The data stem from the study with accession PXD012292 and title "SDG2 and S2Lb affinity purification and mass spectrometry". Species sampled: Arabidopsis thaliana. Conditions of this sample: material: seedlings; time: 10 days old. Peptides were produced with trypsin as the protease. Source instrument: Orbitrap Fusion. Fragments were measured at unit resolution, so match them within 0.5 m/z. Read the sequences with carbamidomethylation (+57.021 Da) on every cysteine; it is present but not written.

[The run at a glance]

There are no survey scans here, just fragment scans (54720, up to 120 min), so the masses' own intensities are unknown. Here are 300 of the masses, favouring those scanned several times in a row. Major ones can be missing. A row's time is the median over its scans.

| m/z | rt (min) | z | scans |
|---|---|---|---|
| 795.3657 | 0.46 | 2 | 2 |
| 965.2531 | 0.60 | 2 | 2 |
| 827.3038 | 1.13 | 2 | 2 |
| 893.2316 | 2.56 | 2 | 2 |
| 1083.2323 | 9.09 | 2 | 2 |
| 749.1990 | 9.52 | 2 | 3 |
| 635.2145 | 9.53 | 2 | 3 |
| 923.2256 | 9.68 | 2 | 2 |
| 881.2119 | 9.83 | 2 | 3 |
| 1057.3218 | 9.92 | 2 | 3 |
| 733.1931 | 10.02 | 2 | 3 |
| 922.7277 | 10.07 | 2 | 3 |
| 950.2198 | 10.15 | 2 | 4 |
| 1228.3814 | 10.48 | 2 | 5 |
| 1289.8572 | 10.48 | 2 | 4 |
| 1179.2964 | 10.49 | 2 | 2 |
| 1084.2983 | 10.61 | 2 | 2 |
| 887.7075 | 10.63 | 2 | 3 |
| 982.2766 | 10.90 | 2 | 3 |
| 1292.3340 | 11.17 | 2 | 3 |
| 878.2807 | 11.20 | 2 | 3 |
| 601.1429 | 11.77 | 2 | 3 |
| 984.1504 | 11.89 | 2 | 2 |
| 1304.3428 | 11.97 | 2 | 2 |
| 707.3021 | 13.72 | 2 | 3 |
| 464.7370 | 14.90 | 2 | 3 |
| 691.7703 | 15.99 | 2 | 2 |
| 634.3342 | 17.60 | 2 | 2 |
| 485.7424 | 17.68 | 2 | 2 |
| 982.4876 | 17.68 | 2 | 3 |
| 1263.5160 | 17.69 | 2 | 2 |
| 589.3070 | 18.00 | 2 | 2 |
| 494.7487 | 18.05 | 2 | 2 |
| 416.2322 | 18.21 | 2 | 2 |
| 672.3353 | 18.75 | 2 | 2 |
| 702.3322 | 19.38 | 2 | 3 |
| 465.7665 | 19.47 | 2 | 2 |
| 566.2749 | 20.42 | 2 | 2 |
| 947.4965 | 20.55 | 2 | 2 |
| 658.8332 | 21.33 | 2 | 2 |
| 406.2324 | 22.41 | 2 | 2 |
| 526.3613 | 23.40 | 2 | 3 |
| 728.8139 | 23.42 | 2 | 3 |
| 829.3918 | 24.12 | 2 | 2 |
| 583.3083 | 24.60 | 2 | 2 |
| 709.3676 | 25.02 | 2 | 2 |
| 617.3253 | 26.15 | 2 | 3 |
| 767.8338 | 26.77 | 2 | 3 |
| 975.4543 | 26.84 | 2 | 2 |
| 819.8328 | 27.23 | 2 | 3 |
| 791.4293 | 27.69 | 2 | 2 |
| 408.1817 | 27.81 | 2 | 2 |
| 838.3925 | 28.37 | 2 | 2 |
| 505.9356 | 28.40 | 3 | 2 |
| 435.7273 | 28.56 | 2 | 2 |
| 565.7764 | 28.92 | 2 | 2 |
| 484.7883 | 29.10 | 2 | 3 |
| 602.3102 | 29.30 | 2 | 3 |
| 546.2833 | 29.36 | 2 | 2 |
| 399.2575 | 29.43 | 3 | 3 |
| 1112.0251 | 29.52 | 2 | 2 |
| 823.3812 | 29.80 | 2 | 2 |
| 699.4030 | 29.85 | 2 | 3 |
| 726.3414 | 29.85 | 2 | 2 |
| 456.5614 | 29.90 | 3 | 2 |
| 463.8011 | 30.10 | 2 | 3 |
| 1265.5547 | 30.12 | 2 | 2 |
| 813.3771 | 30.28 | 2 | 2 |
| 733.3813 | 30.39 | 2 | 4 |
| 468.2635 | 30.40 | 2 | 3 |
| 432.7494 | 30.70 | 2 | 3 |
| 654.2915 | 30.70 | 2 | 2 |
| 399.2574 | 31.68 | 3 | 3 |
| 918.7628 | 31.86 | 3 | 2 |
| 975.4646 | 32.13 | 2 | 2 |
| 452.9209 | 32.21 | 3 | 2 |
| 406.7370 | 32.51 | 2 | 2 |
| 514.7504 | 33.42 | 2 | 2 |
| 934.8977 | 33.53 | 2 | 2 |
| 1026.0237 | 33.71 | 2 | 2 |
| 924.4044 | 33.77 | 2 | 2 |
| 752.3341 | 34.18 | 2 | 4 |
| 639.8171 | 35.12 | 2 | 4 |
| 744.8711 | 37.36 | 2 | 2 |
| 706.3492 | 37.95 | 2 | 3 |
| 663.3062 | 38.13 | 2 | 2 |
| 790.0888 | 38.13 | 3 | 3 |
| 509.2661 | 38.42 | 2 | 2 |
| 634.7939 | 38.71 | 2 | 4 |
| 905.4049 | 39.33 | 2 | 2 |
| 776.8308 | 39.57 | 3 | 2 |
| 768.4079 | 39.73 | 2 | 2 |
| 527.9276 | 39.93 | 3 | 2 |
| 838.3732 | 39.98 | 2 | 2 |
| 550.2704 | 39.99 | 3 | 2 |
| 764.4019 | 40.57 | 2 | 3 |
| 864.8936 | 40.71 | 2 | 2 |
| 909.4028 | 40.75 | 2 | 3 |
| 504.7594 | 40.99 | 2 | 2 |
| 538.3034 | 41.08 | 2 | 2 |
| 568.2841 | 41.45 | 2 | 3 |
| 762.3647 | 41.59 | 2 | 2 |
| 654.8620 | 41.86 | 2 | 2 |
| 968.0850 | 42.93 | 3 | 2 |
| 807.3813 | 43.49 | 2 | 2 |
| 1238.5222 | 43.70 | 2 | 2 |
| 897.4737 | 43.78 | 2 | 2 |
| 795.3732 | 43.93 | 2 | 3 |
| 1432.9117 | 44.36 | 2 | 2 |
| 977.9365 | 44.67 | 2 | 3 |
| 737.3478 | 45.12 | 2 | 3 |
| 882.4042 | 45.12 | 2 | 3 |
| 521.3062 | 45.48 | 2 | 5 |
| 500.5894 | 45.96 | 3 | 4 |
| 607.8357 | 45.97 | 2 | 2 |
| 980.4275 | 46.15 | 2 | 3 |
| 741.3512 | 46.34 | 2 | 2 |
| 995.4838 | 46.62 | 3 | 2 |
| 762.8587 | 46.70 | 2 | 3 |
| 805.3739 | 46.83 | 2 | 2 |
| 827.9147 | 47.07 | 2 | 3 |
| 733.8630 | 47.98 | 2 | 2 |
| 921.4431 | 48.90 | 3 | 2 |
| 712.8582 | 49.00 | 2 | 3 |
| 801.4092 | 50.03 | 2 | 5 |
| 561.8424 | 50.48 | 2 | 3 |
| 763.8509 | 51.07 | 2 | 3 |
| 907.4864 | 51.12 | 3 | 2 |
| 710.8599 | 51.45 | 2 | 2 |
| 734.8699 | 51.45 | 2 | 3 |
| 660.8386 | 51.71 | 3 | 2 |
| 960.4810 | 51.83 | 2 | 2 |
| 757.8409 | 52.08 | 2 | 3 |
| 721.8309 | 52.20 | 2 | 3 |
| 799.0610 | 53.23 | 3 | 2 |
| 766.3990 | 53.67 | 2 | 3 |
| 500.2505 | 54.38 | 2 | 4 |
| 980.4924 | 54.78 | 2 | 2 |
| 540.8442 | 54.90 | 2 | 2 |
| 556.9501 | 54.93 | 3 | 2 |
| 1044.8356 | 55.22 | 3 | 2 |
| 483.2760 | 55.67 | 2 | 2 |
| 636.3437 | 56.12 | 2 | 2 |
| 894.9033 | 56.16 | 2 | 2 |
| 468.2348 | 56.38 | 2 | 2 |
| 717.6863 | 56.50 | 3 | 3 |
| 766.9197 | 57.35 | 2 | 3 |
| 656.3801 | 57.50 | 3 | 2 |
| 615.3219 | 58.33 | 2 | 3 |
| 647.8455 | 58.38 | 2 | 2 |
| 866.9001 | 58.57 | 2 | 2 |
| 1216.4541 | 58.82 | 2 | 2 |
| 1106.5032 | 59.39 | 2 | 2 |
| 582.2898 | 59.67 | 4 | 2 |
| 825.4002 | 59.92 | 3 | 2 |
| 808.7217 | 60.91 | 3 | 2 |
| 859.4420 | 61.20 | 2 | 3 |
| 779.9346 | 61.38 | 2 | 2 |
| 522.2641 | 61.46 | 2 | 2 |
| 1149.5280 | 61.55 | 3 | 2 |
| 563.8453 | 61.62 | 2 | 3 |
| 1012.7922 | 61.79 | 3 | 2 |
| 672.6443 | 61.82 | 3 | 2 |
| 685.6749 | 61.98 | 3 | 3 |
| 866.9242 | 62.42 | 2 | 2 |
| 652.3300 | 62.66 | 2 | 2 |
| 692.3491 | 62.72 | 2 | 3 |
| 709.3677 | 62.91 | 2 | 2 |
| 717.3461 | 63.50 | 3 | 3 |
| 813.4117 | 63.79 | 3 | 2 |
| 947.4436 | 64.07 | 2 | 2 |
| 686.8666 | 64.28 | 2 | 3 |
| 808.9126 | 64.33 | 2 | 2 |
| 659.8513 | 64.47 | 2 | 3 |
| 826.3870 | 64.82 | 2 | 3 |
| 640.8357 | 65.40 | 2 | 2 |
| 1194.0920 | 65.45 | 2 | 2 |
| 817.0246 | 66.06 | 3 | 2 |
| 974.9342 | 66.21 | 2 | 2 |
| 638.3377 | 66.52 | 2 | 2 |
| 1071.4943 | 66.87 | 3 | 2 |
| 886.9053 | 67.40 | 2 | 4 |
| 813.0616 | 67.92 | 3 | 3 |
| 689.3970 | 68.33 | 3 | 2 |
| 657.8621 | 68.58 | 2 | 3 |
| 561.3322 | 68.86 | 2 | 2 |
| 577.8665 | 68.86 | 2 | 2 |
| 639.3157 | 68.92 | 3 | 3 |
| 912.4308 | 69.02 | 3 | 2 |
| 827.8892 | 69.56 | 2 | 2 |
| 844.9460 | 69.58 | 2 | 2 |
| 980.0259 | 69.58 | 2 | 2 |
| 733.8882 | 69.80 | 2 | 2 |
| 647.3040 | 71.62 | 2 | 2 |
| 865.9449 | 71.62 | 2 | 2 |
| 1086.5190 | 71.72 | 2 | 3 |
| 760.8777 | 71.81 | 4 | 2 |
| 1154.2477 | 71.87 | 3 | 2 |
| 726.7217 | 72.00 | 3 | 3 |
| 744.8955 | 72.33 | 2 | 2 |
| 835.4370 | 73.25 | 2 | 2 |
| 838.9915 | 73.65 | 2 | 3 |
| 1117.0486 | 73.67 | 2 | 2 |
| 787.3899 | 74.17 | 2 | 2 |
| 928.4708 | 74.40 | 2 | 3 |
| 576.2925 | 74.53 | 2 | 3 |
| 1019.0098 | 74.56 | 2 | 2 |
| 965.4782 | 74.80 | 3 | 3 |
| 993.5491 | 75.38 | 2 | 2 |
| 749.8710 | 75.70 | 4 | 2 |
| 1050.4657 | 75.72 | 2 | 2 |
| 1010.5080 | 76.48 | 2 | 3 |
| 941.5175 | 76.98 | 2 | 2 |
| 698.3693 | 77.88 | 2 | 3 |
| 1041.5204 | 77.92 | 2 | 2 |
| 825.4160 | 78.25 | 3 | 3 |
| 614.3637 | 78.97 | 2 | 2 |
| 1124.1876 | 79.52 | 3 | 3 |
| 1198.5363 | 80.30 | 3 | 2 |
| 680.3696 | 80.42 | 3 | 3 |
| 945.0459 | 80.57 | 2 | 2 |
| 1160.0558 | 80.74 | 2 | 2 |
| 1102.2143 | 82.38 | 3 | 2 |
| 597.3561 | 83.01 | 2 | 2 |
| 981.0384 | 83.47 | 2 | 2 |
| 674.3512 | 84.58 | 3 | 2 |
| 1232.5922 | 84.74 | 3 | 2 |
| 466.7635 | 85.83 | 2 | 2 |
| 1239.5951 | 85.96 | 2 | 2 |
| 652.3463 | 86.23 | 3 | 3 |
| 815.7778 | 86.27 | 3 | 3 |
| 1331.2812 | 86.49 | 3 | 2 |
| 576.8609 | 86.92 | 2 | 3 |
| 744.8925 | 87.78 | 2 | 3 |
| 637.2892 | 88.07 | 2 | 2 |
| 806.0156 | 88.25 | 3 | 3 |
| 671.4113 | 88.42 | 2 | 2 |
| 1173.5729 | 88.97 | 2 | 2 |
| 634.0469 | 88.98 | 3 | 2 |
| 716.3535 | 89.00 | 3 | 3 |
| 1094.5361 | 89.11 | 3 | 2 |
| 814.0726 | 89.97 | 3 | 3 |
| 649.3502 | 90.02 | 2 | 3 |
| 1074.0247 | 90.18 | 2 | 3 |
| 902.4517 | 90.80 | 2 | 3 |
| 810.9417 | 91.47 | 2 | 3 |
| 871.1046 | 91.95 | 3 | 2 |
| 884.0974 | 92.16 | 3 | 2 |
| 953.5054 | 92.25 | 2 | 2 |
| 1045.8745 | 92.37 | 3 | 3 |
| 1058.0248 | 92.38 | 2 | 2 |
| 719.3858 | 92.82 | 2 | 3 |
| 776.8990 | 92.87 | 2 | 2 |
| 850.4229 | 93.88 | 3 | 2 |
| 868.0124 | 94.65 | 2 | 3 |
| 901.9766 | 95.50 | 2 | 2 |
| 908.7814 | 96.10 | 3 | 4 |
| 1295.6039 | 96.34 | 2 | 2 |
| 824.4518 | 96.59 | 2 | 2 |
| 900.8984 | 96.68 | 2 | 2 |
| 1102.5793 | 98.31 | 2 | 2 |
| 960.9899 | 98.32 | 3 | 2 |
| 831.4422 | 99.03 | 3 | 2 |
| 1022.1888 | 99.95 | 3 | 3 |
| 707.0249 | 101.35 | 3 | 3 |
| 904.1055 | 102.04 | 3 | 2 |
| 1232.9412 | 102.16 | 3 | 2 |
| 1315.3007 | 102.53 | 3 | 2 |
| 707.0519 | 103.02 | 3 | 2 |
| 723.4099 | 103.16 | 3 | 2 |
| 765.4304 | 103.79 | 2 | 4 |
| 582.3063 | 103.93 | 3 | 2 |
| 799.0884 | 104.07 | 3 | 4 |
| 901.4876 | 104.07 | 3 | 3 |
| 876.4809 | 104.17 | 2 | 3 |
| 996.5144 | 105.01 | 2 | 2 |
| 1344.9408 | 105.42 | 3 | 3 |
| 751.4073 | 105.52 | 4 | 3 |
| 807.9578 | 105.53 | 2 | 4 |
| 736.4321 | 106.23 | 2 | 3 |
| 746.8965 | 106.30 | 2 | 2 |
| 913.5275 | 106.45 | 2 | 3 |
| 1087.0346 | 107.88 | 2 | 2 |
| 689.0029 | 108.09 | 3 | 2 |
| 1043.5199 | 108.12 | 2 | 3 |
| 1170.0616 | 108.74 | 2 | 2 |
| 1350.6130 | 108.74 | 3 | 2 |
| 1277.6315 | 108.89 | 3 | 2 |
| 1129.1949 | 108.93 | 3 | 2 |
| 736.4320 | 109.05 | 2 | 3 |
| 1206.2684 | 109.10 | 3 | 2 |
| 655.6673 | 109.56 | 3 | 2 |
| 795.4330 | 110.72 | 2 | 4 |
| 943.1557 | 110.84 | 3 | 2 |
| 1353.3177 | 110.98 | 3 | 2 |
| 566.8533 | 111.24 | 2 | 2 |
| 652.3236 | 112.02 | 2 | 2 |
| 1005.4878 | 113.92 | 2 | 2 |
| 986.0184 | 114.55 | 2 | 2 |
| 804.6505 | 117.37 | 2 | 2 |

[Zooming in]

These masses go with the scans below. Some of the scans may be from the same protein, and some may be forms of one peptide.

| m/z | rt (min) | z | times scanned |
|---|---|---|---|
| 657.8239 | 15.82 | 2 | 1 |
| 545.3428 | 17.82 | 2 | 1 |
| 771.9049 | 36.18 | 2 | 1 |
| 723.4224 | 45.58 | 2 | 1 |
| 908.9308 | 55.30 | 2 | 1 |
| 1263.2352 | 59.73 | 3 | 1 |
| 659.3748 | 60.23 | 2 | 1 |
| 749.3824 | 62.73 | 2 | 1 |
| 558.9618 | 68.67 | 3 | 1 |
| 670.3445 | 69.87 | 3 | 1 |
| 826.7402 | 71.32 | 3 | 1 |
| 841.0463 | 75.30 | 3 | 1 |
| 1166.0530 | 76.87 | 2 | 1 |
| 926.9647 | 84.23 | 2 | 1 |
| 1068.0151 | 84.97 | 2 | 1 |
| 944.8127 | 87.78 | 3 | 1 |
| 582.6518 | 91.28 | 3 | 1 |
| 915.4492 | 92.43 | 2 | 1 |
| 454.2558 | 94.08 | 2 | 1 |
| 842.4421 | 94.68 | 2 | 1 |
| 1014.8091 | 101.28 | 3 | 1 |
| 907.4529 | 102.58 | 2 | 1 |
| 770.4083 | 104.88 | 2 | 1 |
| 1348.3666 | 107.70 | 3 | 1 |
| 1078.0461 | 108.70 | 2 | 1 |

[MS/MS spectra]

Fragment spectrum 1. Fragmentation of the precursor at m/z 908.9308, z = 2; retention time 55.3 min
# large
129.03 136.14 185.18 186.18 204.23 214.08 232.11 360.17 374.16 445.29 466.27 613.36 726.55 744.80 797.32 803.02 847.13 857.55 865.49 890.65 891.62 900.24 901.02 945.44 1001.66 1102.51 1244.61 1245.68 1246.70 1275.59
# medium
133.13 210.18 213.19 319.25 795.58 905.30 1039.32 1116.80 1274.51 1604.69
Possible peptides:
1) NVCAKPEEYIFFDGK: 99%
Protein: Inactive GDSL esterase/lipase-like protein 25 (MVP1, Q7XA74)
Ion assignments: 129.03 is y1-H2O; 136.14 is imm(Y); 186.18 is a2; 204.23 is y2; 214.08 is b2; 319.25 is y3; 374.16 is b3; 445.29 is b4 or y7^2; 466.27 is y4; 613.36 is y5; 726.55 is y6; 900.24 is precursor-H2O^2; 1244.61 is y10; 1245.68 is y10 M+1

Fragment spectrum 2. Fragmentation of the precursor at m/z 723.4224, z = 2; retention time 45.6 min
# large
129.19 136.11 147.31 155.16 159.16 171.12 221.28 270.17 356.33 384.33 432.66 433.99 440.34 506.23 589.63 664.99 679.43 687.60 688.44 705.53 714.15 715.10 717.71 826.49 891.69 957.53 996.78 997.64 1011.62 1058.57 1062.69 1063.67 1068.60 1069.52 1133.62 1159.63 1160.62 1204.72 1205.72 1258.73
Possible peptides:
1) KIAAPYDLVVQTK: 90%
Protein: Pyridoxal 5'-phosphate synthase subunit PDX1.1 (PDX11, O80448)
Ion assignments: 129.19 is y1-H2O; 136.11 is imm(Y); 147.31 is y1; 384.33 is b4; 687.60 is y6; 714.15 is precursor-H2O^2; 1062.69 is y9; 1063.67 is y9 M+1; 1133.62 is y10; 1204.72 is y11; 1205.72 is y11 M+1

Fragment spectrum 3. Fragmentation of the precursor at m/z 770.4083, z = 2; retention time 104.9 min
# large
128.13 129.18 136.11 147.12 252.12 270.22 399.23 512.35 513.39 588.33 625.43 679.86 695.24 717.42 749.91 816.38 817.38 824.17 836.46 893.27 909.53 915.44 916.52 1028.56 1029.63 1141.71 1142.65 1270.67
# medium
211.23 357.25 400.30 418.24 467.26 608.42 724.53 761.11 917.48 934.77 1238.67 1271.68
Possible peptides:
1) (+42.01)-INELLVVEYYSR: 90%
Protein: Small ribosomal subunit protein uS4c (rps4, P56799)
Ion assignments: 128.13 is a1; 136.11 is imm(Y); 252.12 is b2-H2O; 270.22 is b2; 399.23 is b3; 400.30 is b3 M+1; 512.35 is b4; 513.39 is b4 M+1; 588.33 is y4; 608.42 is b5-NH3; 625.43 is b5; 717.42 is y5; 724.53 is b6; 816.38 is y6; 817.38 is y6 M+1; 915.44 is y7; 916.52 is y7 M+1; 1028.56 is y8; 1029.63 is y8 M+1; 1141.71 is y9; 1142.65 is y9 M+1; 1270.67 is y10; 1271.68 is y10 M+1

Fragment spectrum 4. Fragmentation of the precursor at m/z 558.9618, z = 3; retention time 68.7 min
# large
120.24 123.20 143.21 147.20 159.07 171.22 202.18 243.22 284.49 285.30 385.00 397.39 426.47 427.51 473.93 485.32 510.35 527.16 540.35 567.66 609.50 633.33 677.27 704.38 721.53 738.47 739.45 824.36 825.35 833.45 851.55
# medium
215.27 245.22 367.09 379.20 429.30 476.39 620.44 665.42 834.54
Possible peptides:
1) KDCLCFIEVILHK: 99%
Protein: Pyruvate decarboxylase 1 (PDC1, O82647)
Ion assignments: 120.24 is imm(F); 147.20 is y1; 284.49 is y7^3; 379.20 is y3-H2O; 397.39 is y3; 426.47 is y7^2; 510.35 is y4; 609.50 is y5; 677.27 is b5; 738.47 is y6; 739.45 is y6 M+1; 824.36 is b6; 825.35 is b6 M+1; 851.55 is y7

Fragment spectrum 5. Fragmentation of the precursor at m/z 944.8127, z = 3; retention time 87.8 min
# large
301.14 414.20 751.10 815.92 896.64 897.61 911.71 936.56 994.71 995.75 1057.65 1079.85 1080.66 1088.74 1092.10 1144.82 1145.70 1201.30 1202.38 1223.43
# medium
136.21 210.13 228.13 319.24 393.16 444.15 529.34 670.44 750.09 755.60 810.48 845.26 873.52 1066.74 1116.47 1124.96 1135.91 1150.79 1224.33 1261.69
Possible peptides:
1) GCTIIEGNPVPLTDNNIIEQALGEHK: 90%
Protein: Large ribosomal subunit protein uL30z (RPL7A, Q9SAI5)
Ion assignments: 301.14 is b3-H2O; 319.24 is b3; 414.20 is b4-H2O; 845.26 is b8; 896.64 is y16^2; 911.71 is y8; 994.71 is y18^2; 1116.47 is b21-H2O^2; 1144.82 is y21^2; 1201.30 is y22^2

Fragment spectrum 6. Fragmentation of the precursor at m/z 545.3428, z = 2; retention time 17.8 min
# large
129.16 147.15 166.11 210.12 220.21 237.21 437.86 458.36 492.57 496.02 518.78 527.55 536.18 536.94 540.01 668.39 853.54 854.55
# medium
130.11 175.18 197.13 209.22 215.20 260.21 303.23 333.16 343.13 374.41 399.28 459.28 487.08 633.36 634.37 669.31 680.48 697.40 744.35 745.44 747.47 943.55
Possible peptides:
1) VHGKPLPTIK: 99%
Protein: Putative elongation factor TypA-like SVR3, chloroplastic (SVR3, F4K410)
Ion assignments: 129.16 is y1-H2O; 147.15 is y1; 209.22 is a2; 237.21 is b2; 260.21 is y2; 458.36 is y4; 496.02 is y9^2; 536.18 is precursor-H2O^2; 668.39 is y6; 669.31 is y6 M+1; 853.54 is y8; 854.55 is y8 M+1; 943.55 is b9

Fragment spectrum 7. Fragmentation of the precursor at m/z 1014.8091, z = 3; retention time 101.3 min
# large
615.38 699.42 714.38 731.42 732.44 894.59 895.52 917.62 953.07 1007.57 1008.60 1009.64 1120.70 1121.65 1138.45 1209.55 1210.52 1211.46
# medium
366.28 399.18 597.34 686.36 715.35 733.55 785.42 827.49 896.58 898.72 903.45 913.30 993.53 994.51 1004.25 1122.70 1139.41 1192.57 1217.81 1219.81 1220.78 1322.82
Possible peptides: unknown

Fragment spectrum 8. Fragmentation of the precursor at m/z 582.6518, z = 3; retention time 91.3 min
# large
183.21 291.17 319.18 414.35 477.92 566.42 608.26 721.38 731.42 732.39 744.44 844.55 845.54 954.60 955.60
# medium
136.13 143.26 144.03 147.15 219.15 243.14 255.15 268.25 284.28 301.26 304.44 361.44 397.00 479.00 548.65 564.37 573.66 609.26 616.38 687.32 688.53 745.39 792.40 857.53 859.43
Possible peptides:
1) FAFQNLAPLGCLPAVK: 99%
Protein: Inactive GDSL esterase/lipase-like protein 25 (MVP1, Q7XA74)
Ion assignments: 147.15 is y1; 219.15 is b2; 414.35 is y4; 477.92 is y9^2; 608.26 is b5; 609.26 is b5 M+1; 687.32 is y6; 721.38 is b6; 744.44 is y7; 745.39 is y7 M+1; 792.40 is b7; 857.53 is y8; 954.60 is y9; 955.60 is y9 M+1

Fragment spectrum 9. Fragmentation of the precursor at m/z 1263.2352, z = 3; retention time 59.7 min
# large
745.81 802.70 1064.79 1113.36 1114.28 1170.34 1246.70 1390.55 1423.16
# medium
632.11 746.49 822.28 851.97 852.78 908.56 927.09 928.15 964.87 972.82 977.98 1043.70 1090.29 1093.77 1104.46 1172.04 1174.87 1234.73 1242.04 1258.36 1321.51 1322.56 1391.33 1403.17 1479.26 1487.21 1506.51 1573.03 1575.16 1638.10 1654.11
Possible peptides:
1) EQQEEGNEGFDGENPPSQIVINDEDGDRTVVNTR: 90%
Protein: At1g73885 (Q8L713)
Ion assignments: 745.81 is y13^2; 802.70 is y14^2; 851.97 is y15^2; 908.56 is y16^2; 972.82 is y17^2; 977.98 is b18-H2O^2; 1043.70 is b19^2; 1064.79 is y19^2; 1113.36 is y20^2; 1170.34 is y21^2; 1234.73 is y22^2; 1423.16 is y26^2; 1487.21 is y27^2; 1573.03 is y29^2

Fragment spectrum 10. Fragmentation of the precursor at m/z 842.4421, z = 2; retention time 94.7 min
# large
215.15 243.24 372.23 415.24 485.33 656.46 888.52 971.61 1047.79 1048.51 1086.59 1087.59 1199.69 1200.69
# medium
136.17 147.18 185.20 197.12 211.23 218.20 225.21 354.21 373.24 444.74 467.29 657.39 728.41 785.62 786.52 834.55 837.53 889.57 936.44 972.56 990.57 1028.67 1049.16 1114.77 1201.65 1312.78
Possible peptides:
1) ELEIIDWEPVEIAK: 99%
Protein: Probable serine/threonine-protein kinase WNK4 (WNK4, Q9LVL5)
Ion assignments: 147.18 is y1; 215.15 is a2; 218.20 is y2; 225.21 is b2-H2O; 243.24 is b2; 354.21 is b3-H2O; 372.23 is b3; 373.24 is b3 M+1; 467.29 is b4-H2O; 485.33 is b4; 656.46 is y6; 657.39 is y6 M+1; 785.62 is y7; 971.61 is y8; 972.56 is y8 M+1; 1028.67 is b8; 1086.59 is y9; 1087.59 is y9 M+1; 1199.69 is y10; 1200.69 is y10 M+1; 1312.78 is y11

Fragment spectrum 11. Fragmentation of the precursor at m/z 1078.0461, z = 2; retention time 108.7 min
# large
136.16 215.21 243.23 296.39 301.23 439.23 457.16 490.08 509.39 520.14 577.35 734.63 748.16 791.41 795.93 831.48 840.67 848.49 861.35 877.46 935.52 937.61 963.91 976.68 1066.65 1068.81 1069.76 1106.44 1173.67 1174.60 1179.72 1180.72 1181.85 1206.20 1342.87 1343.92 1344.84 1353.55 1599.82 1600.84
Possible peptides:
1) ELVDVEQYLMSGTLSEITK: 99%
Protein: Carbamoyl phosphate synthase arginine-specific large chain, chloroplastic (CARB, Q42601)
Ion assignments: 136.16 is imm(Y); 215.21 is a2; 243.23 is b2; 439.23 is b4-H2O; 457.16 is b4; 577.35 is y5; 791.41 is y7; 848.49 is y8; 935.52 is y9; 1066.65 is y10; 1068.81 is precursor-H2O^2; 1179.72 is y11; 1342.87 is y12; 1599.82 is y14; 1600.84 is y14 M+1

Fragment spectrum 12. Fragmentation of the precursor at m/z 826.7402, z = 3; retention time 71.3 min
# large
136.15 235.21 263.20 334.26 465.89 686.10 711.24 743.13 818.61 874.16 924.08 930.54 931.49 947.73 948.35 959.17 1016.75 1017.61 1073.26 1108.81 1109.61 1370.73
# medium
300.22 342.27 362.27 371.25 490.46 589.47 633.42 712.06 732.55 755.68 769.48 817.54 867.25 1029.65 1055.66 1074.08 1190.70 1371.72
Possible peptides:
1) VYALDAVFDNPEDVPEDVKTNK: 99%
Protein: Enoyl-[acyl-carrier-protein] reductase [NADH], chloroplastic (MOD1, Q9SLA8)
Ion assignments: 136.15 is imm(Y); 235.21 is a2; 263.20 is b2; 334.26 is b3; 362.27 is y3; 465.89 is y8^2; 490.46 is y4; 589.47 is y5; 633.42 is b6; 686.10 is y12^2; 732.55 is b7; 743.13 is y13^2; 874.16 is y15^2; 930.54 is y8; 931.49 is y8 M+1; 959.17 is y17^2; 1016.75 is y18^2; 1029.65 is y9; 1073.26 is y19^2; 1108.81 is y20^2; 1370.73 is y12; 1371.72 is y12 M+1

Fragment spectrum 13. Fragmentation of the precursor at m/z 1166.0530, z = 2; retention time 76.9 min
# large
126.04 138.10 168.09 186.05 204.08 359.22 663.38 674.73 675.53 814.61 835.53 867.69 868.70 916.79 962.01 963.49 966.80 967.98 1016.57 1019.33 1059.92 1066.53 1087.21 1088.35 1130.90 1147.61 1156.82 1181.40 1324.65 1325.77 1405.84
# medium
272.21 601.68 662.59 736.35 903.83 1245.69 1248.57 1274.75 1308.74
Possible peptides:
1) GTNFQCFATTGDGSIVVGSLDGK: 60%
Protein: Dem-like protein (At4g33400, Q9SZB7), if the peptide is right
Ion assignments: 186.05 is y2-H2O; 204.08 is y2; 1087.21 is y21^2; 1156.82 is precursor-H2O^2; 1405.84 is y15

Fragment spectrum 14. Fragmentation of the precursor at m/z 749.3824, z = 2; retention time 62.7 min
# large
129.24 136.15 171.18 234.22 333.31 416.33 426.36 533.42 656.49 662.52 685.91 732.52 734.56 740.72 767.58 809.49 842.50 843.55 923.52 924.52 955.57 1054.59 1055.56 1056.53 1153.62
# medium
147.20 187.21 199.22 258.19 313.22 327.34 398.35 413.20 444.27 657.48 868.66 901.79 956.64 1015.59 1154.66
Possible peptides:
1) LGSSVMNFETVVSK: 99%
Protein: UDP-glycosyltransferase 85A1 (UGT85A1, Q9SK82)
Ion assignments: 129.24 is y1-H2O; 147.20 is y1; 171.18 is b2; 234.22 is y2; 258.19 is b3; 327.34 is b4-H2O; 333.31 is y3; 416.33 is a5; 426.36 is b5-H2O; 444.27 is b5; 533.42 is y5; 662.52 is y6; 740.72 is precursor-H2O^2; 809.49 is y7; 923.52 is y8; 924.52 is y8 M+1; 1054.59 is y9; 1055.56 is y9 M+1; 1153.62 is y10; 1154.66 is y10 M+1

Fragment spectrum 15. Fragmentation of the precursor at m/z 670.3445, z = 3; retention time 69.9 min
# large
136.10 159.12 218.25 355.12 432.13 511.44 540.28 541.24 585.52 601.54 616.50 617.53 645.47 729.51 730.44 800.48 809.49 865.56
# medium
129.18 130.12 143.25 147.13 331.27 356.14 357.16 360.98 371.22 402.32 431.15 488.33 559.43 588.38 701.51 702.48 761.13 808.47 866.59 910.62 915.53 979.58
Possible peptides:
1) RAFIAGIADDNGYGWAIAK: 99%
Protein: Enoyl-[acyl-carrier-protein] reductase [NADH], chloroplastic (MOD1, Q9SLA8)
Ion assignments: 129.18 is a1 or y1-H2O; 136.10 is imm(Y); 147.13 is y1; 159.12 is imm(W); 218.25 is y2; 331.27 is y3; 402.32 is y4; 488.33 is b4; 559.43 is b5; 588.38 is y5; 601.54 is b12^2; 616.50 is b6; 617.53 is b6 M+1; 645.47 is y6; 701.51 is a7; 729.51 is b7; 730.44 is b7 M+1; 800.48 is b8; 808.47 is y7; 865.56 is y8; 866.59 is y8 M+1; 915.53 is b9; 979.58 is y9

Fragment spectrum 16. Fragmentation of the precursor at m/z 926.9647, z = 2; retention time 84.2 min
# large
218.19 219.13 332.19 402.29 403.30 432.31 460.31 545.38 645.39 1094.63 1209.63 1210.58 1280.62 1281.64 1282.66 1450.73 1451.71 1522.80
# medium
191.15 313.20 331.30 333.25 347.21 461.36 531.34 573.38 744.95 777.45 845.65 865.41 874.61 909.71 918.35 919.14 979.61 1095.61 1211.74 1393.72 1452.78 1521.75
Compared with scan 15, the neutral mass is about 156.10 Da lighter. Shared peaks include that scan's y2, y3, y4, y6, y8 and y9. Moved by the same mass: scan 15's b4 to 332.19 (b3 here), b5 to 403.30 (b4 here), b6 to 460.31 (b5 here), b7 to 573.38 (b6 here).
Possible peptides:
1) AFIAGIADDNGYGWAIAK: 99%
Protein: Enoyl-[acyl-carrier-protein] reductase [NADH], chloroplastic (MOD1, Q9SLA8)
Ion assignments: 191.15 is a2; 218.19 is y2; 219.13 is b2; 313.20 is y3-H2O; 331.30 is y3; 332.19 is b3; 402.29 is y4; 403.30 is b4; 432.31 is a5; 460.31 is b5; 461.36 is b5 M+1; 545.38 is a6; 573.38 is b6; 645.39 is y6; 865.41 is y8; 874.61 is b9; 979.61 is y9; 1094.63 is y10; 1095.61 is y10 M+1; 1209.63 is y11; 1210.58 is y11 M+1; 1280.62 is y12; 1281.64 is y12 M+1; 1393.72 is y13; 1450.73 is y14; 1521.75 is y15; 1522.80 is b15

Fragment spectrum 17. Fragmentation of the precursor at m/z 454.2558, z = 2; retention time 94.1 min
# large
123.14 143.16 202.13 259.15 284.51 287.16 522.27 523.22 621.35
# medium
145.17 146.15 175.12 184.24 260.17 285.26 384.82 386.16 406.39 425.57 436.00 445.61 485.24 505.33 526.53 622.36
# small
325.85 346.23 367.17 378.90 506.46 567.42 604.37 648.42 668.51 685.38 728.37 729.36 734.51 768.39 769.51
Possible peptides: no peptide assigned

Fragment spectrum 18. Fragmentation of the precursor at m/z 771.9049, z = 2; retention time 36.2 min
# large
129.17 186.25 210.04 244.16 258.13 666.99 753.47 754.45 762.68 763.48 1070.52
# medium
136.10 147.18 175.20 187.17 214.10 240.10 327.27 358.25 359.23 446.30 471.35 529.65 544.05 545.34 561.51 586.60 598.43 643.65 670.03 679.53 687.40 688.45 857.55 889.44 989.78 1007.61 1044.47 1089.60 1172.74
Possible peptides:
1) EQIDSLKEEINPK: 99%
Protein: UDP-glycosyltransferase 75D1 (UGT75D1, O23406)
Ion assignments: 129.17 is y1-H2O; 147.18 is y1; 240.10 is b2-H2O; 244.16 is y2; 258.13 is b2; 358.25 is y3; 471.35 is y4; 529.65 is y9^2; 545.34 is a5; 643.65 is y11^2; 762.68 is precursor-H2O^2; 857.55 is y7; 1172.74 is y10

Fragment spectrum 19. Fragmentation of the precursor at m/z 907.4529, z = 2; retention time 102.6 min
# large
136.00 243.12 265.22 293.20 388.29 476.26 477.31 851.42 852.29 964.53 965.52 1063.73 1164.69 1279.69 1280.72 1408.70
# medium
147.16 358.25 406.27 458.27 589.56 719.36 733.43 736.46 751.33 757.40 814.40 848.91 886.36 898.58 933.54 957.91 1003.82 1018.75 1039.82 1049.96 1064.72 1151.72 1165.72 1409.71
Possible peptides:
1) EYLEDTVIDFIPTMK: 99%
Protein: UDP-glycosyltransferase 85A1 (UGT85A1, Q9SK82)
Ion assignments: 136.00 is imm(Y); 147.16 is y1; 265.22 is a2; 293.20 is b2; 388.29 is b3-H2O; 406.27 is b3; 458.27 is y4-H2O; 476.26 is y4; 477.31 is y4 M+1; 589.56 is y5; 719.36 is y6-NH3; 733.43 is b6-H2O; 736.46 is y6; 751.33 is b6; 851.42 is y7; 852.29 is y7 M+1; 898.58 is precursor-H2O^2; 964.53 is y8; 965.52 is y8 M+1; 1063.73 is y9; 1064.72 is y9 M+1; 1164.69 is y10; 1165.72 is y10 M+1; 1279.69 is y11; 1280.72 is y11 M+1; 1408.70 is y12; 1409.71 is y12 M+1

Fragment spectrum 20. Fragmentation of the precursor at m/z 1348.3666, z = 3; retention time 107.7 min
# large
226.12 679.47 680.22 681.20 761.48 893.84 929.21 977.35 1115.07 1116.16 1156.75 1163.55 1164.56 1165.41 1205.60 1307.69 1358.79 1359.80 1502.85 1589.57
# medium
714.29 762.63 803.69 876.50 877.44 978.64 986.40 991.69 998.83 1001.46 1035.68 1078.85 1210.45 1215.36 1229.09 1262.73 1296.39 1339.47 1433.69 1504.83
Possible peptides:
1) ISPILLTTADFSHGANFAIADATVLGSPPETMTLSQQVK picked at isotope +1: 80%
2) ISPILLTTADFSHGAN(+0.98)FAIADATVLGSPPETMTLSQQVK: 10%
Protein: Inactive GDSL esterase/lipase-like protein 25 (MVP1, Q7XA74)
Ion assignments, taking the likeliest candidate: 803.69 is y7; 893.84 is b17^2; 929.21 is b18^2; 1001.46 is y19^2; 1035.68 is y9; 1078.85 is b21^2; 1358.79 is y12; 1502.85 is y14

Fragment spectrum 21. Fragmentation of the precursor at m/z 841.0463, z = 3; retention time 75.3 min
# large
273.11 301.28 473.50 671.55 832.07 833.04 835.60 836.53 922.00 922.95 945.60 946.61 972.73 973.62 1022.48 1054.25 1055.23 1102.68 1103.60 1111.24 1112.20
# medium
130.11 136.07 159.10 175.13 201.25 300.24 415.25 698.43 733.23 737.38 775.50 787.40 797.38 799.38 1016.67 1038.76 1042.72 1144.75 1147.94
Possible peptides:
1) NWNYTGLVDAIHN(+0.98)GEGNCWTAK: 80%
Protein: Pyruvate decarboxylase 1 (PDC1, O82647), if the peptide is right
Ion assignments: 130.11 is y1-NH3; 136.07 is imm(Y); 159.10 is imm(W); 201.25 is y2-NH3; 273.11 is a2; 301.28 is b2; 415.25 is b3; 787.40 is y14^2; 922.00 is y17^2; 972.73 is y18^2; 1022.48 is y9; 1054.25 is y19^2; 1111.24 is y20^2

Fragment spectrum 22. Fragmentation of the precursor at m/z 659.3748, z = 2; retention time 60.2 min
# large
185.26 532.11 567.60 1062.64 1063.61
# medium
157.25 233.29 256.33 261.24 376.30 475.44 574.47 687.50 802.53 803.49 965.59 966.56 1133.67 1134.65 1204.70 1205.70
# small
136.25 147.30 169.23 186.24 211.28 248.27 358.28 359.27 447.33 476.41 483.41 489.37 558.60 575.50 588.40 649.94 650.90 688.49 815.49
Against scan 2, this peptide measures about 128.10 Da lighter. Recurring here: that scan's y1, y6, y9, y10 and y11. Moved by the same mass: that scan's b4 to 256.33 (b3 here).
Possible peptides:
1) IAAPYDLVVQTK: 99%
Protein: Pyridoxal 5'-phosphate synthase subunit PDX1.1 (PDX11, O80448)
Ion assignments: 136.25 is imm(Y); 147.30 is y1; 157.25 is a2; 185.26 is b2; 248.27 is y2; 256.33 is b3; 358.28 is y3-H2O; 359.27 is y3-NH3; 376.30 is y3; 475.44 is y4; 476.41 is y4 M+1; 483.41 is y8^2; 532.11 is y9^2; 567.60 is y10^2; 574.47 is y5; 575.50 is y5 M+1; 687.50 is y6; 688.49 is y6 M+1; 802.53 is y7; 803.49 is y7 M+1; 815.49 is a8; 965.59 is y8; 966.56 is y8 M+1; 1062.64 is y9; 1063.61 is y9 M+1; 1133.67 is y10; 1134.65 is y10 M+1; 1204.70 is y11; 1205.70 is y11 M+1

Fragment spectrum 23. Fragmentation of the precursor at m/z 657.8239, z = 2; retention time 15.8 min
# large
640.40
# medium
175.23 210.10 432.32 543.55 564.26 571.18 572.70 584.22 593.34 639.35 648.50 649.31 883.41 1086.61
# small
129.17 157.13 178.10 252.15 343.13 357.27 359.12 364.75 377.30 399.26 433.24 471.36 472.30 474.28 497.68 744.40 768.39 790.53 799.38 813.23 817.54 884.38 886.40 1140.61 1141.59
Possible peptides:
1) RSIAQPDDAGER: 90%
Protein: Inner membrane protein ALBINO3, chloroplastic (ALB3, Q8LBP4)
Ion assignments: 129.17 is a1; 157.13 is y1-H2O; 175.23 is y1; 343.13 is y3-H2O; 357.27 is b3; 432.32 is y4; 433.24 is y4 M+1; 571.18 is b11^2 or y11-H2O^2; 648.50 is precursor-H2O^2; 768.39 is b7; 883.41 is b8; 884.38 is b8 M+1

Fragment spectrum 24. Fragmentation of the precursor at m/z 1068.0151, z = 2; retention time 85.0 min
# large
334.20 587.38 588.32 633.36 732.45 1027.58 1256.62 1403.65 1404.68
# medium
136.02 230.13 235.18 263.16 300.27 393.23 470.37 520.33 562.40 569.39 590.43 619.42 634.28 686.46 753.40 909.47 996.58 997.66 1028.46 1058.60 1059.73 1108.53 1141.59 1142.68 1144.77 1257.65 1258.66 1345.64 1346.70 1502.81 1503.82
Against scan 12, this peptide measures about 343.18 Da lighter. The peaks in common include that scan's b2, b3, b6 and b7. Shifted by that mass: that scan's y8 to 587.38 (y5 here), y9 to 686.46 (y6 here), y12 to 1027.58 (y9 here).
Possible peptides:
1) VYALDAVFDNPEDVPEDVK: 99%
Protein: Enoyl-[acyl-carrier-protein] reductase [NADH], chloroplastic (MOD1, Q9SLA8)
Ion assignments: 136.02 is imm(Y); 235.18 is a2; 263.16 is b2; 334.20 is b3; 562.40 is b5; 569.39 is y5-H2O; 587.38 is y5; 588.32 is y5 M+1; 633.36 is b6; 634.28 is b6 M+1; 686.46 is y6; 732.45 is b7; 1027.58 is y9; 1028.46 is y9 M+1; 1108.53 is b10; 1141.59 is y10; 1142.68 is y10 M+1; 1256.62 is y11; 1257.65 is y11 M+1; 1403.65 is y12; 1404.68 is y12 M+1; 1502.81 is y13; 1503.82 is y13 M+1

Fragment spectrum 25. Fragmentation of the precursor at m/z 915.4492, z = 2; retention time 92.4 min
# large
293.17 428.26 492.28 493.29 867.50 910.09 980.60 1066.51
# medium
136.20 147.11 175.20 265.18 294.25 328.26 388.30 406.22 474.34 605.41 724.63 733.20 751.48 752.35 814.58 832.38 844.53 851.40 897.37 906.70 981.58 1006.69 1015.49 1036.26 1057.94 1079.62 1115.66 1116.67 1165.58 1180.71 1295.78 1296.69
Relative to scan 19, this peptide measures about 15.99 Da heavier. The peaks in common include scan 19's b2, b3, b6 and y1. Shifted by that mass: that scan's y4 to 492.28, y5 to 605.41, y6 to 752.35, y7 to 867.50, y8 to 980.60.
Possible peptides:
1) EYLEDTVIDFIPTM(+15.99)K: 99%
Protein: UDP-glycosyltransferase 85A1 (UGT85A1, Q9SK82)
Ion assignments: 136.20 is imm(Y); 147.11 is y1; 265.18 is a2; 293.17 is b2; 294.25 is y2; 388.30 is b3-H2O; 406.22 is b3; 474.34 is y4-H2O; 492.28 is y4; 493.29 is y4 M+1; 605.41 is y5; 751.48 is b6; 752.35 is y6; 832.38 is b7-H2O; 867.50 is y7; 906.70 is precursor-H2O^2; 980.60 is y8; 981.58 is y8 M+1; 1079.62 is y9; 1180.71 is y10; 1295.78 is y11; 1296.69 is y11 M+1

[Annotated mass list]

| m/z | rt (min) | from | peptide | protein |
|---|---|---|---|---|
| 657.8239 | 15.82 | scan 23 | RSIAQPDDAGER | ALB3 |
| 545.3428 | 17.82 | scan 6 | VHGKPLPTIK | SVR3 |
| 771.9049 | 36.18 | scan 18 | EQIDSLKEEINPK | UGT75D1 |
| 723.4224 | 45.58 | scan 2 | KIAAPYDLVVQTK | PDX11 |
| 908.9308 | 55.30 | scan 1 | NVCAKPEEYIFFDGK | MVP1 |
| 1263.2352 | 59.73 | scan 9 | EQQEEGNEGFDGENPPSQIVINDEDGDRTVVNTR | At1g73885 (Q8L713) |
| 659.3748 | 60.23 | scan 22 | IAAPYDLVVQTK | PDX11 |
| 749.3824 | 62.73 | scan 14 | LGSSVMNFETVVSK | UGT85A1 |
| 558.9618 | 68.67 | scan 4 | KDCLCFIEVILHK | PDC1 |
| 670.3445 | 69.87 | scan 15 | RAFIAGIADDNGYGWAIAK | MOD1 |
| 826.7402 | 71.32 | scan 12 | VYALDAVFDNPEDVPEDVKTNK | MOD1 |
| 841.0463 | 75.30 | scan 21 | NWNYTGLVDAIHN(+0.98)GEGNCWTAK (uncertain) | PDC1, if the peptide is right |
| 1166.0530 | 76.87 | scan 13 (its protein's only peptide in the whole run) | GTNFQCFATTGDGSIVVGSLDGK (uncertain) | Dem-like protein (Q9SZB7), if the peptide is right (rests on one peptide) |
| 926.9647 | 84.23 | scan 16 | AFIAGIADDNGYGWAIAK | MOD1 |
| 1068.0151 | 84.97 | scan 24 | VYALDAVFDNPEDVPEDVK | MOD1 |
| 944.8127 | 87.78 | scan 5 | GCTIIEGNPVPLTDNNIIEQALGEHK | RPL7A |
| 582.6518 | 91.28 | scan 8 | FAFQNLAPLGCLPAVK | MVP1 |
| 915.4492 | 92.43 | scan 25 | EYLEDTVIDFIPTM(+15.99)K | UGT85A1 |
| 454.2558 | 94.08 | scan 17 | unlabelled | - |
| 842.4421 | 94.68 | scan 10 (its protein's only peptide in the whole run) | ELEIIDWEPVEIAK | WNK4 (rests on one peptide) |
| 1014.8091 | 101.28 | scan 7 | unlabelled | - |
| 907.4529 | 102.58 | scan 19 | EYLEDTVIDFIPTMK | UGT85A1 |
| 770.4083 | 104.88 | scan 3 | (+42.01)-INELLVVEYYSR | rps4 |
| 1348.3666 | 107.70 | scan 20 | ISPILLTTADFSHGANFAIADATVLGSPPETMTLSQQVK picked at isotope +1 (uncertain) | MVP1 |
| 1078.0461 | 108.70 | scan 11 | ELVDVEQYLMSGTLSEITK | CARB |

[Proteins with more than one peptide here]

- Scans 1, 8 and 20: 3 peptides of Inactive GDSL esterase/lipase-like protein 25 (MVP1, Q7XA74). These scans cover residues 111-149, 218-233 and 316-330 of its 417 residues.
- Scans 2 and 22: 2 peptides of Pyridoxal 5'-phosphate synthase subunit PDX1.1 (PDX11, O80448). These scans cover residues 205-217 of its 309 residues.
- Scans 12, 15, 16 and 24: 4 peptides of Enoyl-[acyl-carrier-protein] reductase [NADH], chloroplastic (MOD1, Q9SLA8). These scans cover residues 96-114 and 161-182 of its 390 residues.
- Scans 14, 19 and 25: 2 peptides of UDP-glycosyltransferase 85A1 (UGT85A1, Q9SK82). These scans cover residues 180-194 and 467-480 of its 489 residues.